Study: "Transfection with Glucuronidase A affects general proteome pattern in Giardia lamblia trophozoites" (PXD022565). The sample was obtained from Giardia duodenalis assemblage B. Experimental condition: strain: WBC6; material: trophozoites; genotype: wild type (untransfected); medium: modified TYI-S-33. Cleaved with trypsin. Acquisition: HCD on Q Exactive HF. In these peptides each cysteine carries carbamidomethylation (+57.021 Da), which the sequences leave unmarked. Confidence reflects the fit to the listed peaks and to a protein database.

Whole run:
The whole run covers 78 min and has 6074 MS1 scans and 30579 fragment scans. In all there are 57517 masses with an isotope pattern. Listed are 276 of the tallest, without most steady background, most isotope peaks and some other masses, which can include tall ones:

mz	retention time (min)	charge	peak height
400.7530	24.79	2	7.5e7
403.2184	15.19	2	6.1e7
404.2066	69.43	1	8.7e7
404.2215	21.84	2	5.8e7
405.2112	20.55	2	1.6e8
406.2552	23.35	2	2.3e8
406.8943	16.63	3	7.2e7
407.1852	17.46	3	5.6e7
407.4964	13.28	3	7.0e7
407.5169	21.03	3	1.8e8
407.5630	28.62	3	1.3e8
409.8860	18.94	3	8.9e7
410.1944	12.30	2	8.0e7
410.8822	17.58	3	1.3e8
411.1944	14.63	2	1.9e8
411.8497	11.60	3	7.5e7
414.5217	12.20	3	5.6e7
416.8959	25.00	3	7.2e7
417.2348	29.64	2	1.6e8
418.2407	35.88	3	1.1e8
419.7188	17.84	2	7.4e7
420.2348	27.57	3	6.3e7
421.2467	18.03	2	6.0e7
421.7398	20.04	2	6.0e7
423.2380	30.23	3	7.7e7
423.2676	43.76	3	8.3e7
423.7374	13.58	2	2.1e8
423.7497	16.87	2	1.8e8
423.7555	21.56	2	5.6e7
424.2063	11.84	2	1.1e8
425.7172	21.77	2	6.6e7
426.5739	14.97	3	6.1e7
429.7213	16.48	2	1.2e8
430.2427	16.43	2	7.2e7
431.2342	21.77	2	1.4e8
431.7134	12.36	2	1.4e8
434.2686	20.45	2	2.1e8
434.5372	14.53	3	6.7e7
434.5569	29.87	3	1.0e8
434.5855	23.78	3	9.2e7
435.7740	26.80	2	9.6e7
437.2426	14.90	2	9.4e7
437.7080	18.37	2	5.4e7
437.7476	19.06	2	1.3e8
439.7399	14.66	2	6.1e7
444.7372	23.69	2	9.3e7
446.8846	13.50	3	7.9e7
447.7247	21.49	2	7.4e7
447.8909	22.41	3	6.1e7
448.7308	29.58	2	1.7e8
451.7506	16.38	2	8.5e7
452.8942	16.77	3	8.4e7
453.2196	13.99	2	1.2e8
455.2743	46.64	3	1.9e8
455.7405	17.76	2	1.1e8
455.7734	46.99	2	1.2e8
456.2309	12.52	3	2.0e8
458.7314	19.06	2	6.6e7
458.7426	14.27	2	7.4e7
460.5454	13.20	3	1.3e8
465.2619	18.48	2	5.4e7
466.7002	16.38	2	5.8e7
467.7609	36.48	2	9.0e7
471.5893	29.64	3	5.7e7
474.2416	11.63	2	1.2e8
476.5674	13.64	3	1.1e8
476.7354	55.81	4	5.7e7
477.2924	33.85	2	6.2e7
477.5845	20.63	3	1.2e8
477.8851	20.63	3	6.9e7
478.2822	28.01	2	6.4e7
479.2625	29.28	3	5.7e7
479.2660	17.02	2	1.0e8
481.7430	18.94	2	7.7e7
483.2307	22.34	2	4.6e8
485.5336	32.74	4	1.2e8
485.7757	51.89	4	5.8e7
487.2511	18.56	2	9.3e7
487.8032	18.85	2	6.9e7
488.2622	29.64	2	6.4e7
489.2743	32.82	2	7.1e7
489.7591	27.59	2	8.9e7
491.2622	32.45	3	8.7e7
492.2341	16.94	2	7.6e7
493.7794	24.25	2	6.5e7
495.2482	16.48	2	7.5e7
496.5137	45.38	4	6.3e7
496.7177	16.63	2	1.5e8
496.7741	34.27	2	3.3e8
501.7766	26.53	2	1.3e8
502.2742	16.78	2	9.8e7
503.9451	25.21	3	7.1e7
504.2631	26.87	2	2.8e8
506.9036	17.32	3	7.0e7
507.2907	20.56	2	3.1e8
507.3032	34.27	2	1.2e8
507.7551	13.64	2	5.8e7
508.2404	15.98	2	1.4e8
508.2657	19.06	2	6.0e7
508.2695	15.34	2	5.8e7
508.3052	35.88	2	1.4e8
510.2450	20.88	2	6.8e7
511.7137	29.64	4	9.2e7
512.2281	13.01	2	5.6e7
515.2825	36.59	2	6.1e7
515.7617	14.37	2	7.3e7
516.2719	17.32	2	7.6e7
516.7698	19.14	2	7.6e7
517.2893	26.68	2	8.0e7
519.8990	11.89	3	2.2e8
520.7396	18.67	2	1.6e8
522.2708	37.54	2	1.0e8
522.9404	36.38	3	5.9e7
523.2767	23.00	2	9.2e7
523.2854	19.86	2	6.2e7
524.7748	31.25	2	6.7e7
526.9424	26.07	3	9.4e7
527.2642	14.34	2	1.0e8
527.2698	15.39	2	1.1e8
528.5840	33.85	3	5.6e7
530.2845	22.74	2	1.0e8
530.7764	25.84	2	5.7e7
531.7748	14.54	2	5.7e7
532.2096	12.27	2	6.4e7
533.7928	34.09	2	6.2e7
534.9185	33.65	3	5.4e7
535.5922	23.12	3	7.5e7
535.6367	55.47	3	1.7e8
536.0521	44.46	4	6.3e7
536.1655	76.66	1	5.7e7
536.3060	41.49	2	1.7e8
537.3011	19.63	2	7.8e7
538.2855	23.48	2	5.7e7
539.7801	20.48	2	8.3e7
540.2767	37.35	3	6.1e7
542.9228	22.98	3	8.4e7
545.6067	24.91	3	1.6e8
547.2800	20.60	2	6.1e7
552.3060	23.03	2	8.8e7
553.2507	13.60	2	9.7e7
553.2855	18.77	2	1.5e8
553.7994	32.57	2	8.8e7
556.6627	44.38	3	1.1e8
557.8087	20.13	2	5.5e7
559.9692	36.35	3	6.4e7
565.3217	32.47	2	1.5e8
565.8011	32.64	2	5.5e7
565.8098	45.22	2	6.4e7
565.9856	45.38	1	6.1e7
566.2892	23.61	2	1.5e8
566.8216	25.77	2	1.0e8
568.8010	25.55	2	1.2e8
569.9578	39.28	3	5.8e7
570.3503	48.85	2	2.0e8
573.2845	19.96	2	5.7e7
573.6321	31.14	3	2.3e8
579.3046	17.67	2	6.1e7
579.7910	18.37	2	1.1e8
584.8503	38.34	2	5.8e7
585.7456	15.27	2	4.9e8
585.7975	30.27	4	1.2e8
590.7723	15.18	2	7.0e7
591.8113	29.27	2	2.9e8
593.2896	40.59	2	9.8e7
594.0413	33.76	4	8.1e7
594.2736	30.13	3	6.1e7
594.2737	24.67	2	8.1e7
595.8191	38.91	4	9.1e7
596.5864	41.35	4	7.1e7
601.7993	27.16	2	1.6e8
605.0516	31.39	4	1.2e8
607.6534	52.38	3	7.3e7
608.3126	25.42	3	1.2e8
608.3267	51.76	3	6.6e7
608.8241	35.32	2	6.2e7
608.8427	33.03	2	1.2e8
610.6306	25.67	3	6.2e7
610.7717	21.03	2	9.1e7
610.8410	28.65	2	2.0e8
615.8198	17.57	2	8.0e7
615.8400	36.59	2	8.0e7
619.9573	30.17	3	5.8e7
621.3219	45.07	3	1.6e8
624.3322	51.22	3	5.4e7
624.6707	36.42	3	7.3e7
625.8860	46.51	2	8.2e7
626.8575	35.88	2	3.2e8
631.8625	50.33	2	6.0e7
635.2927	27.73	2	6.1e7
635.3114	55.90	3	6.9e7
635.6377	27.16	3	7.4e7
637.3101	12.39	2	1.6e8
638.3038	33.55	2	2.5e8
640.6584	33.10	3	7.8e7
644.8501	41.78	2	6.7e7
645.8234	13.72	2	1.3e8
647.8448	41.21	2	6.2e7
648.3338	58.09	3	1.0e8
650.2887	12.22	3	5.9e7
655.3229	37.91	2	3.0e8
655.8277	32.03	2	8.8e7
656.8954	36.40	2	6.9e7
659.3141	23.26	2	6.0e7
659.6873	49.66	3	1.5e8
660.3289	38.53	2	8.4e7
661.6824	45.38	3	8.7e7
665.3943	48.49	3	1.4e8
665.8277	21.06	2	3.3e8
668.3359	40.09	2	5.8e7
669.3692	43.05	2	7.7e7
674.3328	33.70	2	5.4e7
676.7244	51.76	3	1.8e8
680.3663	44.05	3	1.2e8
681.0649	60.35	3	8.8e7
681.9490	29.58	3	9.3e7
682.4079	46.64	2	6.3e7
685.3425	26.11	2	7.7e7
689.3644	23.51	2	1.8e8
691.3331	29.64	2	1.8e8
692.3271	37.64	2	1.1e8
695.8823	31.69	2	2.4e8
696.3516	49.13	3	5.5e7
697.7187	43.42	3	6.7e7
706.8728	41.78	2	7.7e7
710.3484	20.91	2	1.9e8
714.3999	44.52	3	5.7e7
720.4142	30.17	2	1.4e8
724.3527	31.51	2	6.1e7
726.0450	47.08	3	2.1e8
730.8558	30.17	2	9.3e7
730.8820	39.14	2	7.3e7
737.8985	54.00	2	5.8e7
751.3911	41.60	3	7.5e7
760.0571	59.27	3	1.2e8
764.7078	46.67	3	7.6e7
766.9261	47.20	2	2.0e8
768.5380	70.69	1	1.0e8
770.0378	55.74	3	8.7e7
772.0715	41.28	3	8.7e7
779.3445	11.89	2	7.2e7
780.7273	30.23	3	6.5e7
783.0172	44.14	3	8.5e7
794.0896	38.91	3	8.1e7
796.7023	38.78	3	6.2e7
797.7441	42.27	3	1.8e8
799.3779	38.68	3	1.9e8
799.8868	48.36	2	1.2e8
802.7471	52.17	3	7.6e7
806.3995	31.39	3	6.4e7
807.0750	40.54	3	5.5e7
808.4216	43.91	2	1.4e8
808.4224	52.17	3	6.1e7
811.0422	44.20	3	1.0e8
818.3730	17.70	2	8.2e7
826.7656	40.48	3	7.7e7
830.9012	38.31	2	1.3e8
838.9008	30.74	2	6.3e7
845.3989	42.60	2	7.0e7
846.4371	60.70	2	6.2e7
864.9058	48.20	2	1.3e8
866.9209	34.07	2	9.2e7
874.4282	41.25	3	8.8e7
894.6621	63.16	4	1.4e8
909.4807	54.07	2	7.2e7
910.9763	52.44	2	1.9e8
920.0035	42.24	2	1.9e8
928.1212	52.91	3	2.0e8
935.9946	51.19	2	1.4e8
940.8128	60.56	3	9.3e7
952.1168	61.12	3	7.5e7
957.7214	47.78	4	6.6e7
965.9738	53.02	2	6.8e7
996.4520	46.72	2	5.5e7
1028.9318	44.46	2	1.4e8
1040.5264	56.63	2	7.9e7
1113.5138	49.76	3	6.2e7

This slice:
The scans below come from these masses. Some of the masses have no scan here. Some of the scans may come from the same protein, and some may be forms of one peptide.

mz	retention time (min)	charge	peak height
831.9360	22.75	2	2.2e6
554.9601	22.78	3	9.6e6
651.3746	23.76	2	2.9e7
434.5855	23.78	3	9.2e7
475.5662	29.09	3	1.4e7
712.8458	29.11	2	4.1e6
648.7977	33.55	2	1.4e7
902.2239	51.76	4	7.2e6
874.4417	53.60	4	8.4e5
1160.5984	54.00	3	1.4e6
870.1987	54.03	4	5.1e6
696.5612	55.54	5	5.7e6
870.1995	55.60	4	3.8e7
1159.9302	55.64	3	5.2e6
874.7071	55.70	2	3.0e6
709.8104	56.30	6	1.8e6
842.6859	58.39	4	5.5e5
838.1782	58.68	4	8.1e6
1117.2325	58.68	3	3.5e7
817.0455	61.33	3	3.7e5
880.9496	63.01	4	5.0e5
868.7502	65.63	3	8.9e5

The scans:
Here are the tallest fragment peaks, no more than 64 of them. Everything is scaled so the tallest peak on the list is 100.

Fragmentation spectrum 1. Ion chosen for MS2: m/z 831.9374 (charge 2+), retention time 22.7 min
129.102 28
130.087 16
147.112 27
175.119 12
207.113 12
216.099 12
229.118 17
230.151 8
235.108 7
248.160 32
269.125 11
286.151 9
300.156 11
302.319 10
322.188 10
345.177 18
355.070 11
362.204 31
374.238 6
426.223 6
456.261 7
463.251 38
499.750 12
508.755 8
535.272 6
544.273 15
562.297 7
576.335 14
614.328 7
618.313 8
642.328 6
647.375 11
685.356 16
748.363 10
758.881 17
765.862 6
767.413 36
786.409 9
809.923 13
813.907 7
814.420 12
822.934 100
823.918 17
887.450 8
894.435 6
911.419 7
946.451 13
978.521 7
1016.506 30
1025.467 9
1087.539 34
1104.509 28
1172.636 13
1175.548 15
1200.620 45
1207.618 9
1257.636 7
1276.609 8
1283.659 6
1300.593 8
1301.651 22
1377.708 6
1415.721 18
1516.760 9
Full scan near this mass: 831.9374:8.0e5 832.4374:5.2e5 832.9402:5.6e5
Ions assigned: 147.112 y1 +K, 248.160 y2 +T, 362.204 y3 +N, 463.251 y4 +T, 576.335 y5 +L, 647.375 y6 +A, 978.521 y9 +TTE, 1207.618 y12 +SAA, 1377.708 y14 +AV, 767.413 y15^2 +R, 286.151 b2 +ER, 456.261 b4 +AV, 614.328 b6 +SA, 685.356 b7 +A, 786.409 b8 +T, 887.450 b9 +T, 1016.506 b10 +E, 508.755 b10^2, 1087.539 b11 +A, 544.273 b11^2, 1200.620 b12 +L, 1301.651 b13 +T, 1415.721 b14 +N, 1516.760 b15 +T, 758.881 b15^2, 129.102 y1-H2O, 130.087 y1-NH3, 230.151 y2-H2O, 345.177 y3-NH3, 269.125 b2-NH3, 499.750 b10-H2O^2, 535.272 b11-H2O^2, 1283.659 b13-H2O, 642.328 b13-H2O^2, 822.934 precursor-H2O^2, 216.099 internal-TN
Call: ERAVSAATTEALTNTK (98%)
Probable co-eluting peptide: SFESSTNYADQTASR (2+), giving 175.119 y1, 235.108 b2, 562.297 y5, 748.363 y7, 911.419 y8, 1025.467 y9

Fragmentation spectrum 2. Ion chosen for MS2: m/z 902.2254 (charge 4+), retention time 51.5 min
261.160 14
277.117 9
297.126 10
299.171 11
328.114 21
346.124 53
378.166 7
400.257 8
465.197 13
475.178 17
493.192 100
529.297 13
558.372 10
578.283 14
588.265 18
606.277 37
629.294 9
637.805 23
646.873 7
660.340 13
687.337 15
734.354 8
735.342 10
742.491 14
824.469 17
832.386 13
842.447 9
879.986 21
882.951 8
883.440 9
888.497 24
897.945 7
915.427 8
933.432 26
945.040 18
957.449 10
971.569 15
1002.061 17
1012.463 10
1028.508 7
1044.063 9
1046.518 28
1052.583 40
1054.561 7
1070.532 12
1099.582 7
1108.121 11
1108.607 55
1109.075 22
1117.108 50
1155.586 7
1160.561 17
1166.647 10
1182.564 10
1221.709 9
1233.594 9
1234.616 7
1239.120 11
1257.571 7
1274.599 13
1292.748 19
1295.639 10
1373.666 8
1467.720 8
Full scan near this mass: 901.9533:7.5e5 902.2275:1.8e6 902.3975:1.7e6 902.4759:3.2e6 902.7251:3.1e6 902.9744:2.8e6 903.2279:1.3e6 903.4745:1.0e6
Ions assigned: 558.372 y5, 742.491 y7 +AI, 971.569 y9 +ND, 1108.607 y10 +H, 1221.709 y11 +I, 1292.748 y12 +A, 646.873 y12^2, 824.469 y15^2 +NQI, 888.497 y16^2 +Q, 945.040 y17^2 +L, 1002.061 y18^2 +N, 1052.583 y19^2 +T, 1117.108 y20^2 +E, 1166.647 y21^2 +V, 400.257 b4, 529.297 b5 +E, 660.340 b6 +M, 832.386 b8 +GD, 933.432 b9 +T, 1046.518 b10 +L, 1160.561 b11 +N, 1274.599 b12 +N, 637.805 b12^2, 1373.666 b13 +V, 687.337 b13^2, 879.986 y16-NH3^2, 1044.063 y19-NH3^2, 915.427 b9-H2O, 1028.508 b10-H2O, 1257.571 b12-NH3, 629.294 b12-NH3^2
Call: KSLAEMGDTLNNVETNLQNQIAIHNDAIAALRK (50%); alternatively KSLAEMGDTLNNVETNLQNQIAIHNDALAALRK (50%)

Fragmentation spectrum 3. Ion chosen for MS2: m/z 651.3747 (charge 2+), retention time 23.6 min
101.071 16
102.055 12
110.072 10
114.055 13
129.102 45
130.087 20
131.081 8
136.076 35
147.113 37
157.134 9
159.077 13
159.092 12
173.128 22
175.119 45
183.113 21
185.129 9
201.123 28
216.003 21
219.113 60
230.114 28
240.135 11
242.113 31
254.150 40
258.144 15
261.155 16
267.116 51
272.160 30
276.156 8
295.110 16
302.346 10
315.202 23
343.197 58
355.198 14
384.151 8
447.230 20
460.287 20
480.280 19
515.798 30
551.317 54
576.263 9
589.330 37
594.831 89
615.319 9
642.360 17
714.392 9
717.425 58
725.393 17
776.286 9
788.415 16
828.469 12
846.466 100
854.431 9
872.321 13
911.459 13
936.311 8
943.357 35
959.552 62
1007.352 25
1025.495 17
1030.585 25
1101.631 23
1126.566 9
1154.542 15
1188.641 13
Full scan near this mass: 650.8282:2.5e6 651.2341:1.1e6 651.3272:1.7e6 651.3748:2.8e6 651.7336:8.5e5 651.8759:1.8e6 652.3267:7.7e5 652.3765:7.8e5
Ions assigned: 175.119 y1 +R, 460.287 y4 +TIA, 589.330 y5 +E, 717.425 y6 +K, 846.466 y7 +E, 959.552 y8 +I, 480.280 y8^2, 1030.585 y9 +A, 515.798 y9^2, 1101.631 y10 +A, 551.317 y10^2, 594.831 y11^2 +S, 201.123 b2 +IS, 272.160 b3 +A, 343.197 b4 +A, 183.113 b2-H2O, 254.150 b3-H2O, 173.128 a2, 315.202 a4, 131.081 internal-SA-CO, 157.134 internal-AI-CO, 159.077 internal-SA, 185.129 internal-AI, 230.114 internal-SAA, 240.135 internal-EK-H2O, 258.144 internal-EK, 102.055 immonium E
Call: ISAAIEKETIAR (99%)

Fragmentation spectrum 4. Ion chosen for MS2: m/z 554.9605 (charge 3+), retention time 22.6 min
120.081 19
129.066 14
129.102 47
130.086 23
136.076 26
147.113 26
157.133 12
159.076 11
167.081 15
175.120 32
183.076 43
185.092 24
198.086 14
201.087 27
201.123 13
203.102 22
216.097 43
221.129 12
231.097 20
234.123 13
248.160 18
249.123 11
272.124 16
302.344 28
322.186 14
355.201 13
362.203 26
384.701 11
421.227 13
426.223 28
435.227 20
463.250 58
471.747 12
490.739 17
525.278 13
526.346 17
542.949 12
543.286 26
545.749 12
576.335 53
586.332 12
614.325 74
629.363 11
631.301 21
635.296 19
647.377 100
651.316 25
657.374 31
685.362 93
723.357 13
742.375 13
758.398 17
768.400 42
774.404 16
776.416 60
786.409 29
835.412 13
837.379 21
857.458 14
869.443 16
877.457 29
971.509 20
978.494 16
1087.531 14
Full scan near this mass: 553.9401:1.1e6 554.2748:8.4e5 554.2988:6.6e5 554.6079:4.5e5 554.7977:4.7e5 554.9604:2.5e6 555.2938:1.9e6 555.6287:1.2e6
Ions assigned: 147.113 y1 +K, 248.160 y2 +T, 362.203 y3 +N, 463.250 y4 +T, 576.335 y5 +L, 647.377 y6 +A, 776.416 y7 +E, 877.457 y8 +T, 525.278 y10^2 +AT, 543.286 b5, 614.325 b6 +A, 685.362 b7 +A, 786.409 b8 +T, 1087.531 b11 +TEA, 129.102 y1-H2O, 130.086 y1-NH3, 629.363 y6-H2O, 758.398 y7-H2O, 768.400 b8-H2O, 384.701 b8-H2O^2, 869.443 b9-H2O, 435.227 b9-H2O^2, 586.332 a6, 129.066 internal-GA, 183.076 internal-EA-H2O, 185.092 internal-TT-H2O, 198.086 internal-TN-H2O, 201.087 internal-EA, 201.123 internal-TV, 203.102 internal-TT, 216.097 internal-TN, 231.097 internal-TE
Call: ERTVGAATTEALTNTK (45%); alternatively ERAVSAATTEALTNTK (45%)

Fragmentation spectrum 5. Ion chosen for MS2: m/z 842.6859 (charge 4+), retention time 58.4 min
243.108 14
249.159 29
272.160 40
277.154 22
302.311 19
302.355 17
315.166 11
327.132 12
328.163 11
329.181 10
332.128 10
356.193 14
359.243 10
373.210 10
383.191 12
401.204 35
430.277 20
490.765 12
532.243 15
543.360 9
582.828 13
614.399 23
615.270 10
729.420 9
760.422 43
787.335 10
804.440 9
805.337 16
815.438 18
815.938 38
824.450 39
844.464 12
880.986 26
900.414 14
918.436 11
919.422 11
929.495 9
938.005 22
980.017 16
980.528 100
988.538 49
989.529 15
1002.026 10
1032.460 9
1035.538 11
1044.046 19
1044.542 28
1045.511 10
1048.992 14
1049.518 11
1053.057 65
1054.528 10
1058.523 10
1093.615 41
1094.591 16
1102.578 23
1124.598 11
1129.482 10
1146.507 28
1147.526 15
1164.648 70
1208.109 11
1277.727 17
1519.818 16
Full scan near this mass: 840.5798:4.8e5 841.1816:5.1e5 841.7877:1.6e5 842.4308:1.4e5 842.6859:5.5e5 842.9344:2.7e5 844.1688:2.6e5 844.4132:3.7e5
Ions assigned: 359.243 y3 +ALR, 430.277 y4 +A, 543.360 y5 +I, 614.399 y6 +A, 729.420 y7 +D, 980.528 y9 +HN, 490.765 y9^2, 1093.615 y10 +I, 1164.648 y11 +A, 582.828 y11^2, 1277.727 y12 +I, 1519.818 y14 +NQ, 760.422 y14^2, 824.450 y15^2 +Q, 880.986 y16^2 +L, 938.005 y17^2 +N, 988.538 y18^2 +T, 1053.057 y19^2 +E, 1102.578 y20^2 +V, 272.160 b3 +SLA, 401.204 b4 +E, 815.438 y15-H2O^2, 815.938 y15-NH3^2, 929.495 y17-NH3^2, 980.017 y18-NH3^2, 1044.046 y19-H2O^2, 1044.542 y19-NH3^2, 1208.109 y22-NH3^2, 383.191 b4-H2O, 373.210 a4, 243.108 internal-QN, 328.163 internal-NNV, 329.181 internal-TLN, 356.193 internal-NLQ
Call: SLAEM[Oxidation]GDTLNNVETNLQNQIAIHNDAIAALR with an M+2 precursor (40%); alternatively SLAEM[Oxidation]GDTLNNVETNLQNQIAIHNDALAALR with an M+2 precursor (40%); alternatively another sequence or form (20%)

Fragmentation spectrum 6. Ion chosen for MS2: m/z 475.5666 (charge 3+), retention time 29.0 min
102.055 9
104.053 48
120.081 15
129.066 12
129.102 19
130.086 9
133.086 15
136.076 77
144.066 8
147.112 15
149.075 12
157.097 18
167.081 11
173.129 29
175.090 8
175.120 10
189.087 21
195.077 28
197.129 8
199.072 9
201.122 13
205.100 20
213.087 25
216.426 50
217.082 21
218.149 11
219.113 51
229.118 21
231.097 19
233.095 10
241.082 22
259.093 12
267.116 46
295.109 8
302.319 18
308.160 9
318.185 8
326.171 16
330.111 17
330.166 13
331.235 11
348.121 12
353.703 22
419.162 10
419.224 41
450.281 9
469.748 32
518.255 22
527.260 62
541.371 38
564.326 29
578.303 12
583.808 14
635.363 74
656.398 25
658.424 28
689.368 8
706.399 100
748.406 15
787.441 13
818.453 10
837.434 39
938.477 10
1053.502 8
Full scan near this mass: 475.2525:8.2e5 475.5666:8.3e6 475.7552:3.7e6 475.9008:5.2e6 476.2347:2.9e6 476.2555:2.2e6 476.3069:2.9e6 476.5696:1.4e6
Ions assigned: 147.112 y1 +K, 450.281 y3 +FR, 564.326 y4 +N, 635.363 y5 +A, 318.185 y5^2, 706.399 y6 +A, 353.703 y6^2, 837.434 y7 +M, 419.224 y7^2, 938.477 y8 +T, 469.748 y8^2, 1053.502 y9 +D, 527.260 y9^2, 583.808 y10^2 +I, 259.093 b2 +EE, 129.102 y1-H2O, 130.086 y1-NH3, 689.368 y6-NH3, 518.255 y9-H2O^2, 241.082 b2-H2O, 102.055 a1, 231.097 a2, 189.087 internal-DT-CO, 199.072 internal-DT-H2O, 201.122 internal-ID-CO, 205.100 internal-TM-CO, 217.082 internal-DT, 229.118 internal-ID, 233.095 internal-TM, 330.111 internal-DTM-H2O, 330.166 internal-IDT, 348.121 internal-DTM, 419.162 internal-DTMA, 104.053 immonium M, 120.081 immonium F
Call: EEIDTMAANFRK (99%)

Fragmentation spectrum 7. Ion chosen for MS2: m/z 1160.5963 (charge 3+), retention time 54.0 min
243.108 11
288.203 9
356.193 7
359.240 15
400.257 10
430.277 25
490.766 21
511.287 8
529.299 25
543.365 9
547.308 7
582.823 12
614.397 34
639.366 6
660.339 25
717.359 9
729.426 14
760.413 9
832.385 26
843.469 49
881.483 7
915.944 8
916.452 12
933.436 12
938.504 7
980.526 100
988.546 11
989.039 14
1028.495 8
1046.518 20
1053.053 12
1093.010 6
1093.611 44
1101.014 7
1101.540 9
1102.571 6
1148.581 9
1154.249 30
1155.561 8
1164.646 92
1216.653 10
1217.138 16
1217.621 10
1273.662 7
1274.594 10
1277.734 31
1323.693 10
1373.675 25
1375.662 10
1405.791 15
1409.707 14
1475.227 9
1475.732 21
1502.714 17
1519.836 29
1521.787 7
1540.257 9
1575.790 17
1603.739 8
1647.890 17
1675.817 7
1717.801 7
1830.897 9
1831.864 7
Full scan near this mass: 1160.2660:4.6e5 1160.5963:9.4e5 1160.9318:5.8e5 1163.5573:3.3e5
Ions assigned: 288.203 y2 +LR, 359.240 y3 +A, 430.277 y4 +A, 543.365 y5 +I, 614.397 y6 +A, 729.426 y7 +D, 843.469 y8 +N, 980.526 y9 +H, 490.766 y9^2, 1093.611 y10 +I, 547.308 y10^2, 1164.646 y11 +A, 582.823 y11^2, 1277.734 y12 +I, 639.366 y12^2, 1405.791 y13 +Q, 1519.836 y14 +N, 760.413 y14^2, 1647.890 y15 +Q, 988.546 y18^2 +TNL, 1053.053 y19^2 +E, 1216.653 y22^2 +NNV, 1323.693 y24^2 +TL, 1409.707 y26^2 +GD, 1475.227 y27^2 +M, 400.257 b4, 529.299 b5 +E, 660.339 b6 +M, 717.359 b7 +G, 832.385 b8 +D, 933.436 b9 +T, 1046.518 b10 +L, 1274.594 b12 +NN, 1373.675 b13 +V, 1502.714 b14 +E, 1603.739 b15 +T, 1717.801 b16 +N, 1830.897 b17 +L, 915.944 b17^2, 1101.014 b20^2 +QNQ, 511.287 b5-H2O, 1028.495 b10-H2O, 1148.581 b21-H2O^2, 1154.249 precursor-NH3^3, 243.108 internal-QN, 356.193 internal-NLQ, 916.452 b17^2+i, 1475.732 y27^2+i
Call: KSLAEMGDTLNNVETNLQNQIAIHNDAIAALR with an M+2 precursor (40%); alternatively KSLAEMGDTLNNVETNLQNQIAIHNDALAALR with an M+2 precursor (40%); alternatively KSLAEMGDTLNNVETNLQ[Deamidated]NQIAIHNDAIAALR with an M+1 precursor (10%)

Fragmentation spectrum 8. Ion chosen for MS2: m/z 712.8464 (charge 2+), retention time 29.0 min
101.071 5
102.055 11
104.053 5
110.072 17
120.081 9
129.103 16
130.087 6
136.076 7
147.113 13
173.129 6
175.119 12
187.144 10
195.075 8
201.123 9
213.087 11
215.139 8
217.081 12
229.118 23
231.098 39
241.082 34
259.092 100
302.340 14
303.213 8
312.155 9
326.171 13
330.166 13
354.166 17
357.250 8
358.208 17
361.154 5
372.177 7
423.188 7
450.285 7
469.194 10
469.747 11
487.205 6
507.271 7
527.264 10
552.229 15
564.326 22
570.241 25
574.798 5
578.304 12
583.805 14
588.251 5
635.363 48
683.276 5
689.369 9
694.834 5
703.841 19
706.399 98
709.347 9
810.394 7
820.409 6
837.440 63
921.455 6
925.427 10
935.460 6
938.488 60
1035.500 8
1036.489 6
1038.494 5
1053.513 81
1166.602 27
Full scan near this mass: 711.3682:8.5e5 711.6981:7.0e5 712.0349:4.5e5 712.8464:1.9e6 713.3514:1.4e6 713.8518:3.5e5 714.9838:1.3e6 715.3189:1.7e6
Same neutral mass as scan 6, at another charge and at about the same time. Shared peaks include that scan's y5, y6, y7, y8, y8^2, y9, y9^2 and y10^2.
Ions assigned: 147.113 y1 +K, 303.213 y2 +R, 450.285 y3 +F, 564.326 y4 +N, 635.363 y5 +A, 706.399 y6 +A, 837.440 y7 +M, 938.488 y8 +T, 469.747 y8^2, 1053.513 y9 +D, 527.264 y9^2, 1166.602 y10 +I, 583.805 y10^2, 259.092 b2 +EE, 372.177 b3 +I, 487.205 b4 +D, 588.251 b5 +T, 129.103 y1-H2O, 130.087 y1-NH3, 689.369 y6-NH3, 820.409 y7-NH3, 921.455 y8-NH3, 1035.500 y9-H2O, 1036.489 y9-NH3, 574.798 y10-H2O^2, 241.082 b2-H2O, 354.166 b3-H2O, 469.194 b4-H2O, 570.241 b5-H2O, 102.055 a1, 231.098 a2, 703.841 precursor-H2O^2, 201.123 internal-ID-CO, 217.081 internal-DT, 229.118 internal-ID, 312.155 internal-IDT-H2O, 330.166 internal-IDT, 104.053 immonium M, 120.081 immonium F
Call: EEIDTMAANFRK (99%)

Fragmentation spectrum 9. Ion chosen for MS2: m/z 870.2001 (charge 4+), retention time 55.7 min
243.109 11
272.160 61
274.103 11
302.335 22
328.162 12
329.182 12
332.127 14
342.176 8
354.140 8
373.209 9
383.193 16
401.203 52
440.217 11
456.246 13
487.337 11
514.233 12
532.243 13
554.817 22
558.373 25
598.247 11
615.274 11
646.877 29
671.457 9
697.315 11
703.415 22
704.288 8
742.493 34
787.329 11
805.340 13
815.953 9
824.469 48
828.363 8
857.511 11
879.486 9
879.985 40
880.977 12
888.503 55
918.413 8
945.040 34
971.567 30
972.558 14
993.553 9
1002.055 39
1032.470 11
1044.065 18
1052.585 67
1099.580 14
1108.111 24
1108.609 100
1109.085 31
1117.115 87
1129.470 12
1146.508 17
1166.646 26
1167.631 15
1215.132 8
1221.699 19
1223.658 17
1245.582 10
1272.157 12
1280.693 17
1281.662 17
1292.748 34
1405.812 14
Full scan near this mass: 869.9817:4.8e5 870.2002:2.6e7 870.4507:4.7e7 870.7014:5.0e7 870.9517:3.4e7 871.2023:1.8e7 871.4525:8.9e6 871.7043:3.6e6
Ions assigned: 487.337 y4, 558.373 y5 +A, 671.457 y6 +I, 742.493 y7 +A, 857.511 y8 +D, 971.567 y9 +N, 1108.609 y10 +H, 554.817 y10^2, 1221.699 y11 +I, 1292.748 y12 +A, 646.877 y12^2, 1405.812 y13 +I, 703.415 y13^2, 824.469 y15^2 +NQ, 888.503 y16^2 +Q, 945.040 y17^2 +L, 1002.055 y18^2 +N, 1052.585 y19^2 +T, 1117.115 y20^2 +E, 1166.646 y21^2 +V, 1223.658 y22^2 +N, 1280.693 y23^2 +N, 272.160 b3 +SLA, 401.203 b4 +E, 532.243 b5 +M, 704.288 b7 +GD, 805.340 b8 +T, 918.413 b9 +L, 1032.470 b10 +N, 1146.508 b11 +N, 1245.582 b12 +V, 815.953 y15-NH3^2, 879.486 y16-H2O^2, 879.985 y16-NH3^2, 993.553 y18-NH3^2, 1044.065 y19-NH3^2, 1108.111 y20-H2O^2, 1215.132 y22-NH3^2, 1272.157 y23-NH3^2, 383.193 b4-H2O, 514.233 b5-H2O, 787.329 b8-H2O, 1129.470 b11-NH3, 373.209 a4, 243.109 internal-QN, 274.103 internal-GDT, 328.162 internal-NNV, 329.182 internal-TLN, 332.127 internal-AEM, 342.176 internal-LNN
Call: SLAEMGDTLNNVETNLQNQIAIHNDAIAALRK (50%); alternatively SLAEMGDTLNNVETNLQNQIAIHNDALAALRK (50%)

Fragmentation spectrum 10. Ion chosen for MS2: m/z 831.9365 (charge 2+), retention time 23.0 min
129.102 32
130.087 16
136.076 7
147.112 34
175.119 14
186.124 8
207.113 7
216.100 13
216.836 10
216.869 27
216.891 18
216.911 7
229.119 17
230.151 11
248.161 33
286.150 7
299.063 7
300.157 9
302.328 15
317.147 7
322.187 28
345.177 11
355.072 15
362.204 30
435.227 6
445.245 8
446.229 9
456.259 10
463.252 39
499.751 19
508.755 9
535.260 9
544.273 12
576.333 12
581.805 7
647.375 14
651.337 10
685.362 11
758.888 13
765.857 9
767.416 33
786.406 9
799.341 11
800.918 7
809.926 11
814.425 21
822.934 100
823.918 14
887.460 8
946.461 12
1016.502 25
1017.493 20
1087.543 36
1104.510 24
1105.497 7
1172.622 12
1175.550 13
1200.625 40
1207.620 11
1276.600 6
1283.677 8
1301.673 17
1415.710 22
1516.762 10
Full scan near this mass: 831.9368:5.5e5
Same precursor as scan 1 and at about the same time. Shared peaks include scan 1's y1, y2, y3, y4, y5, y6, y12 and y15^2.
Ions assigned: 147.112 y1 +K, 248.161 y2 +T, 362.204 y3 +N, 463.252 y4 +T, 576.333 y5 +L, 647.375 y6 +A, 1207.620 y12, 767.416 y15^2 +RAV, 286.150 b2 +ER, 456.259 b4 +AV, 685.362 b7 +SAA, 786.406 b8 +T, 887.460 b9 +T, 1016.502 b10 +E, 508.755 b10^2, 1087.543 b11 +A, 544.273 b11^2, 1200.625 b12 +L, 1301.673 b13 +T, 651.337 b13^2, 1415.710 b14 +N, 1516.762 b15 +T, 758.888 b15^2, 129.102 y1-H2O, 130.087 y1-NH3, 230.151 y2-H2O, 345.177 y3-NH3, 445.245 y4-H2O, 446.229 y4-NH3, 435.227 b9-H2O^2, 499.751 b10-H2O^2, 1172.622 a12, 822.934 precursor-H2O^2, 216.100 internal-TN, 317.147 internal-TNT
Call: ERAVSAATTEALTNTK (99%)

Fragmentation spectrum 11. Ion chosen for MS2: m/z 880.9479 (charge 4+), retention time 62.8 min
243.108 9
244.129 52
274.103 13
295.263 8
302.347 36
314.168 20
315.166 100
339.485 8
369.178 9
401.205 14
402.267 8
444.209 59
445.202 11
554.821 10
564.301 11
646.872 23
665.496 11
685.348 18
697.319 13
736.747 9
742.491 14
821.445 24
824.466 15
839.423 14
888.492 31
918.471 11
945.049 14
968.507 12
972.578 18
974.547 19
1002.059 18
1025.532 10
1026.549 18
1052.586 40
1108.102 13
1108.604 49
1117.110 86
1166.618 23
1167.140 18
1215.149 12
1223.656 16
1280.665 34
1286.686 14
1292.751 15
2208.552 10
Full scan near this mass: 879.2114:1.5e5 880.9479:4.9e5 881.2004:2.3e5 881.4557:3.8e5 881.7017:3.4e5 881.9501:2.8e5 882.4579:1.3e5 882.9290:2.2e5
Ions assigned: 742.491 y7, 1108.604 y10 +HND, 554.821 y10^2, 1292.751 y12 +AI, 646.872 y12^2, 824.466 y15^2 +NQI, 888.492 y16^2 +Q, 945.049 y17^2 +L, 1002.059 y18^2 +N, 1052.586 y19^2 +T, 1117.110 y20^2 +E, 1166.618 y21^2 +V, 1223.656 y22^2 +N, 1280.665 y23^2 +N, 1026.549 y28^3, 244.129 b2 +[Carbamyl]-SL, 315.166 b3 +A, 444.209 b4 +E, 1108.102 y20-H2O^2, 1215.149 y22-NH3^2, 243.108 internal-QN, 274.103 internal-GDT, 314.168 internal-LAE
Call: [Carbamyl]-SLAEMGDTLNNVETNLQNQIAIHNDAIAALRK (20%); alternatively [Carbamyl]-SLAEMGDTLNNVETNLQNQIAIHNDALAALRK (20%); alternatively another sequence or form (60%)

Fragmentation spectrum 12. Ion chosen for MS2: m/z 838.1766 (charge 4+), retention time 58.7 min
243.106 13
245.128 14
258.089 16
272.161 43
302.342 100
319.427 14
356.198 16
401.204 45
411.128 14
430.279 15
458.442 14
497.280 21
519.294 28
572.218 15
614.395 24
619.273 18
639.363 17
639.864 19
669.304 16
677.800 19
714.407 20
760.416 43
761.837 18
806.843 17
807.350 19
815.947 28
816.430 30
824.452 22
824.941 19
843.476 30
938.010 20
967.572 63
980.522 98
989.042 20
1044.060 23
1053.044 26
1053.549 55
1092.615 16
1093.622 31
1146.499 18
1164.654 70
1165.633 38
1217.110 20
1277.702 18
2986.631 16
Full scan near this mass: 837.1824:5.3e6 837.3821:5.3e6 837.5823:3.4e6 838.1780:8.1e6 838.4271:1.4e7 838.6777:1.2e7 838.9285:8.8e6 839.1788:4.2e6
Ions assigned: 430.279 y4, 614.395 y6 +AI, 843.476 y8 +ND, 980.522 y9 +H, 1093.622 y10 +I, 1164.654 y11 +A, 639.363 y12^2 +I, 760.416 y14^2 +NQ, 824.452 y15^2 +Q, 938.010 y17^2 +NL, 1053.044 y19^2 +ET, 272.161 b3 +SLA, 401.204 b4 +E, 1146.499 b11, 815.947 y15-NH3^2, 1044.060 y19-H2O^2, 243.106 internal-QN, 639.864 y12^2+i, 1053.549 y19^2+i
Call: SLAEMGDTLNNVETNLQNQIAIHNDAIAALR (45%); alternatively SLAEMGDTLNNVETNLQNQIAIHNDALAALR (45%)

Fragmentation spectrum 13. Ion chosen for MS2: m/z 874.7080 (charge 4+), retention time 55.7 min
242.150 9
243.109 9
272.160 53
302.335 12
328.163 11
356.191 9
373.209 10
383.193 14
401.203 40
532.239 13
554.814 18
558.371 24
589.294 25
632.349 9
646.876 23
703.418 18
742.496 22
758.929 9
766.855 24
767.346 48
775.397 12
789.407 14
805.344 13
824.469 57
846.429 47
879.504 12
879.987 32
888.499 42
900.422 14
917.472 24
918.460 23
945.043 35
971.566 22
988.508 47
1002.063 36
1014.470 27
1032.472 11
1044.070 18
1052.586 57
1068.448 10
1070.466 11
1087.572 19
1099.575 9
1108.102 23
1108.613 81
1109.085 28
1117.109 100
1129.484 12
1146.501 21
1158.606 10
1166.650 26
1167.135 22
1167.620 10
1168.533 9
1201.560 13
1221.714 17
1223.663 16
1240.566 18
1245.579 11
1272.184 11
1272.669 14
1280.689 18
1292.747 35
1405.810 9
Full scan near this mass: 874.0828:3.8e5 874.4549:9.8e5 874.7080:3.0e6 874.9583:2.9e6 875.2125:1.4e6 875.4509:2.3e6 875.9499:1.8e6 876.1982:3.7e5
Ions assigned: 558.371 y5, 742.496 y7 +AI, 971.566 y9 +ND, 1108.613 y10 +H, 554.814 y10^2, 1221.714 y11 +I, 1292.747 y12 +A, 646.876 y12^2, 703.418 y13^2 +I, 824.469 y15^2 +NQ, 888.499 y16^2 +Q, 945.043 y17^2 +L, 1002.063 y18^2 +N, 1052.586 y19^2 +T, 1117.109 y20^2 +E, 1166.650 y21^2 +V, 1223.663 y22^2 +N, 1280.689 y23^2 +N, 272.160 b3 +SLA, 401.203 b4 +E, 758.929 y14-NH3^2, 879.504 y16-H2O^2, 879.987 y16-NH3^2, 1044.070 y19-NH3^2, 1108.102 y20-H2O^2, 1272.184 y23-NH3^2, 383.193 b4-H2O, 373.209 a4, 242.150 internal-LQ, 243.109 internal-QN, 328.163 internal-NNV, 356.191 internal-NLQ
Call: SLAEM[Oxidation]GDTLNNVETNLQNQIAIHNDAIAALRK with an M+2 precursor (45%); alternatively SLAEM[Oxidation]GDTLNNVETNLQNQIAIHNDALAALRK with an M+2 precursor (45%)

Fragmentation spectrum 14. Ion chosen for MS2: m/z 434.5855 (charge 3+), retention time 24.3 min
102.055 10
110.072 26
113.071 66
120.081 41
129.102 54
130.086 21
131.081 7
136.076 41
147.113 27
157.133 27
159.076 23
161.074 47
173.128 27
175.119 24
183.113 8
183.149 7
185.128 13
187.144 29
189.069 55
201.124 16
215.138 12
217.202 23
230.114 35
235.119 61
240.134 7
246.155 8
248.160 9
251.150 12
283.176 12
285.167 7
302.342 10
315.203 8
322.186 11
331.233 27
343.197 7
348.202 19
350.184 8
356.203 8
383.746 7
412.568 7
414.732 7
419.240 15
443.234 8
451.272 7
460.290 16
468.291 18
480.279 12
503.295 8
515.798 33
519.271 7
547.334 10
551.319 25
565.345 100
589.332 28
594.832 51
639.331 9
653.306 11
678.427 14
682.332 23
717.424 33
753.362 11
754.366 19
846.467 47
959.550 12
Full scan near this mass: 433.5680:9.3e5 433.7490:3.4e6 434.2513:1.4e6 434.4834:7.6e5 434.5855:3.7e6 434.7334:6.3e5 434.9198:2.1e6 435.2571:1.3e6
Same neutral mass as scan 3, in a different charge state. The peaks in common include scan 3's y5, y6, y7, y8, y8^2, y9^2, y10^2 and y11^2.
Ions assigned: 175.119 y1 +R, 246.155 y2 +A, 460.290 y4 +TI, 589.332 y5 +E, 717.424 y6 +K, 846.467 y7 +E, 959.550 y8 +I, 480.279 y8^2, 515.798 y9^2 +A, 551.319 y10^2 +A, 594.832 y11^2 +S, 201.124 b2 +IS, 343.197 b4 +AA, 414.732 y7-H2O^2, 183.113 b2-H2O, 173.128 a2, 315.203 a4, 230.114 internal-SAA, 102.055 immonium E
Call: ISAAIEKETIAR (99%)

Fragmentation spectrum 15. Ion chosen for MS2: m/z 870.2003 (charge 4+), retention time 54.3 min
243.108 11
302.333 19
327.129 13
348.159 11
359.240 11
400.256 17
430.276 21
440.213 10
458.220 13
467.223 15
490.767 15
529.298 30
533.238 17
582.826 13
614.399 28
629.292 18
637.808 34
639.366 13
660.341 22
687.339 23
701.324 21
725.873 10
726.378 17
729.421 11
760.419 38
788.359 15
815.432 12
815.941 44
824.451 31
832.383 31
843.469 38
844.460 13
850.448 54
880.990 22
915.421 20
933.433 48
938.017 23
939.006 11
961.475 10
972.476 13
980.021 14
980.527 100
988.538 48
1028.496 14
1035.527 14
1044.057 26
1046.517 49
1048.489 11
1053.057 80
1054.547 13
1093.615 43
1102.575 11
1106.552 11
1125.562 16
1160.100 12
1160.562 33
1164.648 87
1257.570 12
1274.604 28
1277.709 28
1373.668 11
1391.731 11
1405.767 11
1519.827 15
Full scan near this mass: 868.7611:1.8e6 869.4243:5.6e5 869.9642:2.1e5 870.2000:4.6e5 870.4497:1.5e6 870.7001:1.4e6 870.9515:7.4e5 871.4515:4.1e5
Ions assigned: 359.240 y3 +ALR, 430.276 y4 +A, 614.399 y6 +AI, 729.421 y7 +D, 843.469 y8 +N, 980.527 y9 +H, 490.767 y9^2, 1093.615 y10 +I, 1164.648 y11 +A, 582.826 y11^2, 639.366 y12^2 +I, 1519.827 y14 +NQ, 760.419 y14^2, 824.451 y15^2 +Q, 880.990 y16^2 +L, 938.017 y17^2 +N, 988.538 y18^2 +T, 1053.057 y19^2 +E, 400.256 b4, 529.298 b5 +E, 660.341 b6 +M, 832.383 b8 +GD, 933.433 b9 +T, 467.223 b9^2, 1046.517 b10 +L, 1160.562 b11 +N, 1274.604 b12 +N, 637.808 b12^2, 1373.668 b13 +V, 687.339 b13^2, 815.941 y15-NH3^2, 980.021 y18-NH3^2, 1044.057 y19-H2O^2, 915.421 b9-H2O, 458.220 b9-H2O^2, 1028.496 b10-H2O, 1257.570 b12-NH3, 629.292 b12-NH3^2, 243.108 internal-QN
Call: KSLAEMGDTLNNVETNLQNQIAIHNDAIAALR (50%); alternatively KSLAEMGDTLNNVETNLQNQIAIHNDALAALR (50%)

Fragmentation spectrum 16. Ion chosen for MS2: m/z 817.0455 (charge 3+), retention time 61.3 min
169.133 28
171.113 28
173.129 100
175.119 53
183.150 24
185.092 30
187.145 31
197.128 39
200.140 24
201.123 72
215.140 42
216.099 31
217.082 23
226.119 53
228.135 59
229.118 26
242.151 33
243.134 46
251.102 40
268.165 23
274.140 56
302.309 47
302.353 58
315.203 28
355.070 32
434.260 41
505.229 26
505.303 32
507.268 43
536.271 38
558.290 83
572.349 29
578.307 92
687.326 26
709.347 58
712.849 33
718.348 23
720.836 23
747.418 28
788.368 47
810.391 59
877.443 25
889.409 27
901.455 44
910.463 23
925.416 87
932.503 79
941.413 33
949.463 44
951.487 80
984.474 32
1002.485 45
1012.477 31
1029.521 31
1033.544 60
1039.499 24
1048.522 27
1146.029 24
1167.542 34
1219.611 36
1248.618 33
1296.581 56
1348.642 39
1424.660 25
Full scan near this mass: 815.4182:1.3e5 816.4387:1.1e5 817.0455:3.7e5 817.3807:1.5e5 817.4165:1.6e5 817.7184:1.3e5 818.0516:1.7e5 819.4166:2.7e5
Ions assigned: 175.119 y1 +R, 507.268 y4 +ANF, 578.307 y5 +A, 709.347 y6 +M, 810.391 y7 +T, 925.416 y8 +D, 1167.542 y10 +EI, 1296.581 y11 +E, 1424.660 y12 +K, 712.849 y12^2, 1146.029 y19^2, 949.463 y16-NH3^2
Call: SADNM[Oxidation]YLTIKEEIDTMAANFR (90%)

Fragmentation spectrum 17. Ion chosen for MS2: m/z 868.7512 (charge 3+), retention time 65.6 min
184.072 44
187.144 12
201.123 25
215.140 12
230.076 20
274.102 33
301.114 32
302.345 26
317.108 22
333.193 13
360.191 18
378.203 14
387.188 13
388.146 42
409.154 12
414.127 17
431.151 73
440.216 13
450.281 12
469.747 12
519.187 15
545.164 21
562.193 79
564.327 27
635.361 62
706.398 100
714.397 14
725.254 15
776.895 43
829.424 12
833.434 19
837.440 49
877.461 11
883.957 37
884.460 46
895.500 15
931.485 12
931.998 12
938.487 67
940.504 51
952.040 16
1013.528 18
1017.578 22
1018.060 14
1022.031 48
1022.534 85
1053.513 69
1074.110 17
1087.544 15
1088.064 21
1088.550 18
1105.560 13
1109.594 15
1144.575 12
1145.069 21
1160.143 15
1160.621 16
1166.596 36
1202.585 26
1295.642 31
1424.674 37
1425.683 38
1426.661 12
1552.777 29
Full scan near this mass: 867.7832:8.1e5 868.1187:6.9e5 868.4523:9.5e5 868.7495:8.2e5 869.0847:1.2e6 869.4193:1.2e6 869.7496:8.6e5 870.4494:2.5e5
Against scan 8, the neutral mass is about 1179.55 Da heavier. Shared peaks include scan 8's y4, y5, y6, y7, y8, y8^2, y9 and y10.
Ions assigned: 450.281 y3 +FRK, 564.327 y4 +N, 635.361 y5 +A, 706.398 y6 +A, 837.440 y7 +M, 938.487 y8 +T, 469.747 y8^2, 1053.513 y9 +D, 1166.596 y10 +I, 1295.642 y11 +E, 1424.674 y12 +E, 1552.777 y13 +K, 776.895 y13^2, 833.434 y14^2 +I, 883.957 y15^2 +T, 940.504 y16^2 +L, 1022.031 y17^2 +Y, 1087.544 y18^2 +M, 1144.575 y19^2 +N, 317.108 b3 +[Carbamyl]-SAD, 431.151 b4 +N, 562.193 b5 +M, 725.254 b6 +Y, 184.072 b2-H2O, 414.127 b4-NH3, 545.164 b5-NH3, 187.144 internal-LT-CO, 215.140 internal-LT, 230.076 internal-DN, 301.114 internal-ADN, 360.191 internal-YLT-H2O, 378.203 internal-YLT, 387.188 internal-KEE, 409.154 internal-NMY, 884.460 y15^2+i, 1022.534 y17^2+i, 1145.069 y19^2+i, 1425.683 y12+i
Call: [Carbamyl]-SADNMYLTIKEEIDTMAANFRK (90%)

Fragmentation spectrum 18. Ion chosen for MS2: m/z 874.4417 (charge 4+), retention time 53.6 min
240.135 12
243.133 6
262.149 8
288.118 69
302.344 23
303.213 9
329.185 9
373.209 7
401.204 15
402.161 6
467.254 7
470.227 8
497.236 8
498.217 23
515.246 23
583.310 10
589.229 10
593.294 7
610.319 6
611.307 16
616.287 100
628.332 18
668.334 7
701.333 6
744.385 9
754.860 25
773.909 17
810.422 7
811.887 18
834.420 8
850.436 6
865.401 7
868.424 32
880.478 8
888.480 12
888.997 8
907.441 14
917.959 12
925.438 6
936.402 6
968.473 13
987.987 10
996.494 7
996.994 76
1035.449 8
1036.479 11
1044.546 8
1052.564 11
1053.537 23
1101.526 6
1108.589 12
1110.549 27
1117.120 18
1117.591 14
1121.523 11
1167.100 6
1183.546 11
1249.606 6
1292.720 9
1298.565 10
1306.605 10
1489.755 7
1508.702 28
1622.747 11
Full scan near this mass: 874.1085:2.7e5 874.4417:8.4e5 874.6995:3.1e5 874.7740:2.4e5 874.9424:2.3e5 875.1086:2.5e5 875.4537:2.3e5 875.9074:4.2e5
Ions assigned: -
Call: unassigned

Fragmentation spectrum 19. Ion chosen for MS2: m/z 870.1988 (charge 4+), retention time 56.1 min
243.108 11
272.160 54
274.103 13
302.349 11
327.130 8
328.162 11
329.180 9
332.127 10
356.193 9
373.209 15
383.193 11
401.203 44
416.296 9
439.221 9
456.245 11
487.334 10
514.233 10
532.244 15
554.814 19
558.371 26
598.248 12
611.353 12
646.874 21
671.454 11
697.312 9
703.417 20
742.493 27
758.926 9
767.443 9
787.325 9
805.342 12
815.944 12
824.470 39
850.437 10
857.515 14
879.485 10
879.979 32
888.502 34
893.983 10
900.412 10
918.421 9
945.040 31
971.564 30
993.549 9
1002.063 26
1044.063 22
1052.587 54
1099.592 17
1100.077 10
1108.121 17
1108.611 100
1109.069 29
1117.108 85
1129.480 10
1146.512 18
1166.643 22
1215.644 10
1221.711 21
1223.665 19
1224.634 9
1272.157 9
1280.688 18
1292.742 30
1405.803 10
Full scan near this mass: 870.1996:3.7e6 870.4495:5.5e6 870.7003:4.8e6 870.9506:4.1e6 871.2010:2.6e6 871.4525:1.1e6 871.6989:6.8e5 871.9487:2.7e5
Ions assigned: 416.296 y3 +LRK, 487.334 y4 +A, 558.371 y5 +A, 671.454 y6 +I, 742.493 y7 +A, 857.515 y8 +D, 971.564 y9 +N, 1108.611 y10 +H, 554.814 y10^2, 1221.711 y11 +I, 611.353 y11^2, 1292.742 y12 +A, 646.874 y12^2, 703.417 y13^2 +I, 767.443 y14^2 +Q, 824.470 y15^2 +N, 888.502 y16^2 +Q, 945.040 y17^2 +L, 1002.063 y18^2 +N, 1052.587 y19^2 +T, 1117.108 y20^2 +E, 1166.643 y21^2 +V, 1223.665 y22^2 +N, 1280.688 y23^2 +N, 272.160 b3 +SLA, 401.203 b4 +E, 532.244 b5 +M, 805.342 b8 +GDT, 918.421 b9 +L, 1146.512 b11 +NN, 758.926 y14-NH3^2, 815.944 y15-NH3^2, 879.485 y16-H2O^2, 879.979 y16-NH3^2, 993.549 y18-NH3^2, 1044.063 y19-NH3^2, 1272.157 y23-NH3^2, 383.193 b4-H2O, 514.233 b5-H2O, 787.325 b8-H2O, 900.412 b9-H2O, 1129.480 b11-NH3, 373.209 a4, 243.108 internal-QN, 274.103 internal-GDT, 328.162 internal-NNV, 329.180 internal-TLN, 332.127 internal-AEM, 356.193 internal-NLQ
Call: SLAEMGDTLNNVETNLQNQIAIHNDAIAALRK (50%); alternatively SLAEMGDTLNNVETNLQNQIAIHNDALAALRK (50%)

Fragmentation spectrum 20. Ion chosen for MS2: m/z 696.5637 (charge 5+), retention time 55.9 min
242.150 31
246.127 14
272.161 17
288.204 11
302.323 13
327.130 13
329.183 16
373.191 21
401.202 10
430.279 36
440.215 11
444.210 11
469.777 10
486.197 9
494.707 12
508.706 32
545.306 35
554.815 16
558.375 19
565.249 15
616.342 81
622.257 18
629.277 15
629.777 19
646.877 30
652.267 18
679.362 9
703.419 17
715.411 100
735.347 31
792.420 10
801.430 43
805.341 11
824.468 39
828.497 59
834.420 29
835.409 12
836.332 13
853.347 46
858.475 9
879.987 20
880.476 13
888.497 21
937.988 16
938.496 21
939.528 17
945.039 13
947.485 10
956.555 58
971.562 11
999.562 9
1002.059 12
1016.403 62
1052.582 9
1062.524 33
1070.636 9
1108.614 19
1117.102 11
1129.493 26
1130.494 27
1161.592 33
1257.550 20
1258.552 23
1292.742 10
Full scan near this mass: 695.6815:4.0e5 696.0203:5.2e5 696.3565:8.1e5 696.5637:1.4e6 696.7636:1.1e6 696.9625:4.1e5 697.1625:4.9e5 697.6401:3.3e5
Ions assigned: 558.375 y5, 971.562 y9, 1108.614 y10 +H, 554.815 y10^2, 1292.742 y12 +AI, 646.877 y12^2, 703.419 y13^2 +I, 824.468 y15^2 +NQ, 888.497 y16^2 +Q, 945.039 y17^2 +L, 1002.059 y18^2 +N, 1052.582 y19^2 +T, 1117.102 y20^2 +E, 272.161 b3 +SLA, 401.202 b4 +E, 805.341 b8, 879.987 y16-NH3^2, 1129.493 b11-H2O, 329.183 internal-TNL, 444.210 internal-TLDN, 1130.494 b11-H2O+i
Call: SLAEMGDTLDNVETNLQNQIAIHNDAIAALRK (40%); alternatively SLAEMGDTLNNVETNLQNQIAIHNDAIAALRK with an M+1 precursor (25%); alternatively SLAEMGDTLNNVETNLQNQIAIHNDALAALRK with an M+1 precursor (25%)

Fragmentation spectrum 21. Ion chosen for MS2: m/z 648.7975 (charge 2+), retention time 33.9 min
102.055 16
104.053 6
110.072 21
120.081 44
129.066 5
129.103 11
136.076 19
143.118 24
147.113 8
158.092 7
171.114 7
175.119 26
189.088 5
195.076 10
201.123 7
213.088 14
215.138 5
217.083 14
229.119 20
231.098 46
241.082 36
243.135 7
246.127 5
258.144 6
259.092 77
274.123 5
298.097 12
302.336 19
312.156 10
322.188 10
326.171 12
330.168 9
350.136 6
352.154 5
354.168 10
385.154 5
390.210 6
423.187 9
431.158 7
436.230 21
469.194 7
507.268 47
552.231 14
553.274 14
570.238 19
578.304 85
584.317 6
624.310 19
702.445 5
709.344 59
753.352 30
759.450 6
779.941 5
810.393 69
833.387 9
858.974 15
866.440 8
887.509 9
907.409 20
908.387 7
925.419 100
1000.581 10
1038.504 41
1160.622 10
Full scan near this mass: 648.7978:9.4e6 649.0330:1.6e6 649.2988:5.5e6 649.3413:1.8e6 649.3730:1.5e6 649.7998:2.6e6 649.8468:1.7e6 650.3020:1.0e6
Compared with scan 6, this peptide measures about 128.10 Da lighter. The peaks in common include scan 6's b2. Shifted by that mass: that scan's y3 to 322.188 (y2 here), y4 to 436.230 (y3 here), y5 to 507.268 (y4 here), y6 to 578.304 (y5 here), y7 to 709.344 (y6 here).
Ions assigned: 175.119 y1 +R, 322.188 y2 +F, 436.230 y3 +N, 507.268 y4 +A, 578.304 y5 +A, 709.344 y6 +M, 810.393 y7 +T, 925.419 y8 +D, 1038.504 y9 +I, 259.092 b2 +EE, 158.092 y1-NH3, 907.409 y8-H2O, 908.387 y8-NH3, 241.082 b2-H2O, 354.168 b3-H2O, 469.194 b4-H2O, 570.238 b5-H2O, 102.055 a1, 231.098 a2, 189.088 internal-DT-CO, 201.123 internal-ID-CO, 215.138 internal-EI-CO, 217.083 internal-DT, 229.119 internal-ID, 243.135 internal-EI, 274.123 internal-MAA, 312.156 internal-IDT-H2O, 330.168 internal-IDT, 104.053 immonium M, 120.081 immonium F
Call: EEIDTMAANFR (99%)

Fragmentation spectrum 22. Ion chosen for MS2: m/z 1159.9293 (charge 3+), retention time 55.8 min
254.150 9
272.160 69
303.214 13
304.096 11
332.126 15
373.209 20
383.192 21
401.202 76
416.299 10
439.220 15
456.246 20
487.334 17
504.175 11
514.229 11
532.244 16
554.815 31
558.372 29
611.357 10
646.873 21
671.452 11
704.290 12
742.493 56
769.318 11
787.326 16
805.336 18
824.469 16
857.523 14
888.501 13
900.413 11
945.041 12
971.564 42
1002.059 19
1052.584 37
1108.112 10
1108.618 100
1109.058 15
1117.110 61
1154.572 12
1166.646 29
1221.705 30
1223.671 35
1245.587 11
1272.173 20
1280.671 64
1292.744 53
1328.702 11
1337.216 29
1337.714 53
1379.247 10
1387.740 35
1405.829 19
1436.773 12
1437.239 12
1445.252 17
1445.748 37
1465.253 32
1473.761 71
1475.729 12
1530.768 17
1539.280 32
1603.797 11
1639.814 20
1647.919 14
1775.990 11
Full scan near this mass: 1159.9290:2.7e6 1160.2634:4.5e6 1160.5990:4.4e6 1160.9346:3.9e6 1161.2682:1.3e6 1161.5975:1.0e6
Ions assigned: 303.214 y2 +RK, 416.299 y3 +L, 487.334 y4 +A, 558.372 y5 +A, 671.452 y6 +I, 742.493 y7 +A, 857.523 y8 +D, 971.564 y9 +N, 1108.618 y10 +H, 554.815 y10^2, 1221.705 y11 +I, 611.357 y11^2, 1292.744 y12 +A, 646.873 y12^2, 1405.829 y13 +I, 1647.919 y15 +NQ, 824.469 y15^2, 1775.990 y16 +Q, 888.501 y16^2, 945.041 y17^2 +L, 1002.059 y18^2 +N, 1052.584 y19^2 +T, 1117.110 y20^2 +E, 1166.646 y21^2 +V, 1223.671 y22^2 +N, 1280.671 y23^2 +N, 1337.216 y24^2 +L, 1387.740 y25^2 +T, 1445.252 y26^2 +D, 1473.761 y27^2 +G, 1539.280 y28^2 +M, 1603.797 y29^2 +E, 272.160 b3 +SLA, 401.202 b4 +E, 532.244 b5 +M, 704.290 b7 +GD, 805.336 b8 +T, 1245.587 b12, 1108.112 y20-H2O^2, 1272.173 y23-NH3^2, 1328.702 y24-NH3^2, 1379.247 y25-NH3^2, 1465.253 y27-NH3^2, 1530.768 y28-NH3^2, 254.150 b3-H2O, 383.192 b4-H2O, 514.229 b5-H2O, 787.326 b8-H2O, 900.413 b9-H2O, 373.209 a4, 304.096 internal-MGD, 332.126 internal-AEM, 1337.714 y24^2+i, 1445.748 y26^2+i
Call: SLAEMGDTLNNVETNLQNQIAIHNDAIAALRK (50%); alternatively SLAEMGDTLNNVETNLQNQIAIHNDALAALRK (50%)

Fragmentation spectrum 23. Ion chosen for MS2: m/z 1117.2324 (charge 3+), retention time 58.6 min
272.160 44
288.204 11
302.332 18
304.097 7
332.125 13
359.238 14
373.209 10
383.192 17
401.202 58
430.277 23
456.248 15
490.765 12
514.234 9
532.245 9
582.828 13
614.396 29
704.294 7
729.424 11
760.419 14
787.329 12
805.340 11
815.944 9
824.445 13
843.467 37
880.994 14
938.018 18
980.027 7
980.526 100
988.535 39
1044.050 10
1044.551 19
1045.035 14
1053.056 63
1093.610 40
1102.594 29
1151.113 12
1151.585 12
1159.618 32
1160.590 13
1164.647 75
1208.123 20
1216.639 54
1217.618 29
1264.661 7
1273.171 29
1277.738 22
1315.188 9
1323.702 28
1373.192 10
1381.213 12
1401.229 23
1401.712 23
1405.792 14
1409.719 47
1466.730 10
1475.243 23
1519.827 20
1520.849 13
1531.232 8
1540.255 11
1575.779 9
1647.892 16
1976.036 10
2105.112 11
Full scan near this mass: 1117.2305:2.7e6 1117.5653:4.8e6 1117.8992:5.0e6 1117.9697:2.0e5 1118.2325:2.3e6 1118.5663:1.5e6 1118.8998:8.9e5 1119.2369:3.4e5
Ions assigned: 288.204 y2 +LR, 359.238 y3 +A, 430.277 y4 +A, 614.396 y6 +AI, 729.424 y7 +D, 843.467 y8 +N, 980.526 y9 +H, 490.765 y9^2, 1093.610 y10 +I, 1164.647 y11 +A, 582.828 y11^2, 1277.738 y12 +I, 1405.792 y13 +Q, 1519.827 y14 +N, 760.419 y14^2, 1647.892 y15 +Q, 824.445 y15^2, 880.994 y16^2 +L, 938.018 y17^2 +N, 988.535 y18^2 +T, 2105.112 y19 +E, 1053.056 y19^2, 1102.594 y20^2 +V, 1159.618 y21^2 +N, 1216.639 y22^2 +N, 1273.171 y23^2 +L, 1323.702 y24^2 +T, 1381.213 y25^2 +D, 1409.719 y26^2 +G, 1475.243 y27^2 +M, 272.160 b3 +SLA, 401.202 b4 +E, 532.245 b5 +M, 704.294 b7 +GD, 805.340 b8 +T, 815.944 y15-NH3^2, 980.027 y18-NH3^2, 1044.050 y19-H2O^2, 1044.551 y19-NH3^2, 1151.113 y21-NH3^2, 1208.123 y22-NH3^2, 1264.661 y23-NH3^2, 1315.188 y24-NH3^2, 1401.229 y26-NH3^2, 1466.730 y27-NH3^2, 1531.232 y28-NH3^2, 383.192 b4-H2O, 514.234 b5-H2O, 787.329 b8-H2O, 373.209 a4, 304.097 internal-MGD, 332.125 internal-AEM
Call: SLAEMGDTLNNVETNLQNQIAIHNDAIAALR (50%); alternatively SLAEMGDTLNNVETNLQNQIAIHNDALAALR (50%)

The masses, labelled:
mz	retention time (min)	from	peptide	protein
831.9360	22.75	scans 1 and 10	ERAVSAATTEALTNTK	Beta-giardin (A0A132NR71)
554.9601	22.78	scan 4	ERTVGAATTEALTNTK (only a guess)	-
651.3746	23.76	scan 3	ISAAIEKETIAR	Beta-giardin (A0A132NR71)
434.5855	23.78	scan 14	ISAAIEKETIAR	Beta-giardin (A0A132NR71)
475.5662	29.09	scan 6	EEIDTMAANFRK	Beta-giardin (A0A132NR71)
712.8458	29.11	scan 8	EEIDTMAANFRK	Beta-giardin (A0A132NR71)
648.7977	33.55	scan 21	EEIDTMAANFR	Beta-giardin (A0A132NR71)
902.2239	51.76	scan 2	KSLAEMGDTLNNVETNLQNQIAIHNDAIAALRK (I or L uncertain)	Beta-giardin (A0A132NR71)
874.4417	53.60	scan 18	unknown	-
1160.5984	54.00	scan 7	KSLAEMGDTLNNVETNLQNQIAIHNDAIAALR with an M+2 precursor (I or L uncertain)	Beta-giardin (A0A132NR71)
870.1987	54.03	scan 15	KSLAEMGDTLNNVETNLQNQIAIHNDAIAALR (I or L uncertain)	Beta-giardin (A0A132NR71)
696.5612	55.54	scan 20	SLAEMGDTLDNVETNLQNQIAIHNDAIAALRK (only a guess)	-
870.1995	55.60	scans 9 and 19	SLAEMGDTLNNVETNLQNQIAIHNDAIAALRK (I or L uncertain)	Beta-giardin (A0A132NR71)
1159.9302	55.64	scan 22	SLAEMGDTLNNVETNLQNQIAIHNDAIAALRK (I or L uncertain)	Beta-giardin (A0A132NR71)
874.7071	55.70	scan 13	SLAEM[Oxidation]GDTLNNVETNLQNQIAIHNDAIAALRK with an M+2 precursor (I or L uncertain)	Beta-giardin (A0A132NR71)
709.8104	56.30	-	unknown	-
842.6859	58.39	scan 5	SLAEM[Oxidation]GDTLNNVETNLQNQIAIHNDAIAALR with an M+2 precursor (I or L uncertain)	Beta-giardin (A0A132NR71)
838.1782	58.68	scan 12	SLAEMGDTLNNVETNLQNQIAIHNDAIAALR (I or L uncertain)	Beta-giardin (A0A132NR71)
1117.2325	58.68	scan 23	SLAEMGDTLNNVETNLQNQIAIHNDAIAALR (I or L uncertain)	Beta-giardin (A0A132NR71)
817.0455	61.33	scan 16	SADNM[Oxidation]YLTIKEEIDTMAANFR	Beta-giardin (A0A132NR71)
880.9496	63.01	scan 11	[Carbamyl]-SLAEMGDTLNNVETNLQNQIAIHNDAIAALRK (only a guess)	Beta-giardin (A0A132NR71), if the peptide is right
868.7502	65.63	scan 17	[Carbamyl]-SADNMYLTIKEEIDTMAANFRK	Beta-giardin (A0A132NR71)

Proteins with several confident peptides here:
- Scans 1, 2, 3, 5, 6, 7, 8, 9, 10, 12, 13, 14, 15, 16, 17, 19, 21, 22 and 23: 10 peptides of Beta-giardin (QR46_3382, A0A132NR71). These scans cover residues 104-157 and 196-223 of its 282 residues. Scan 11 may belong here too.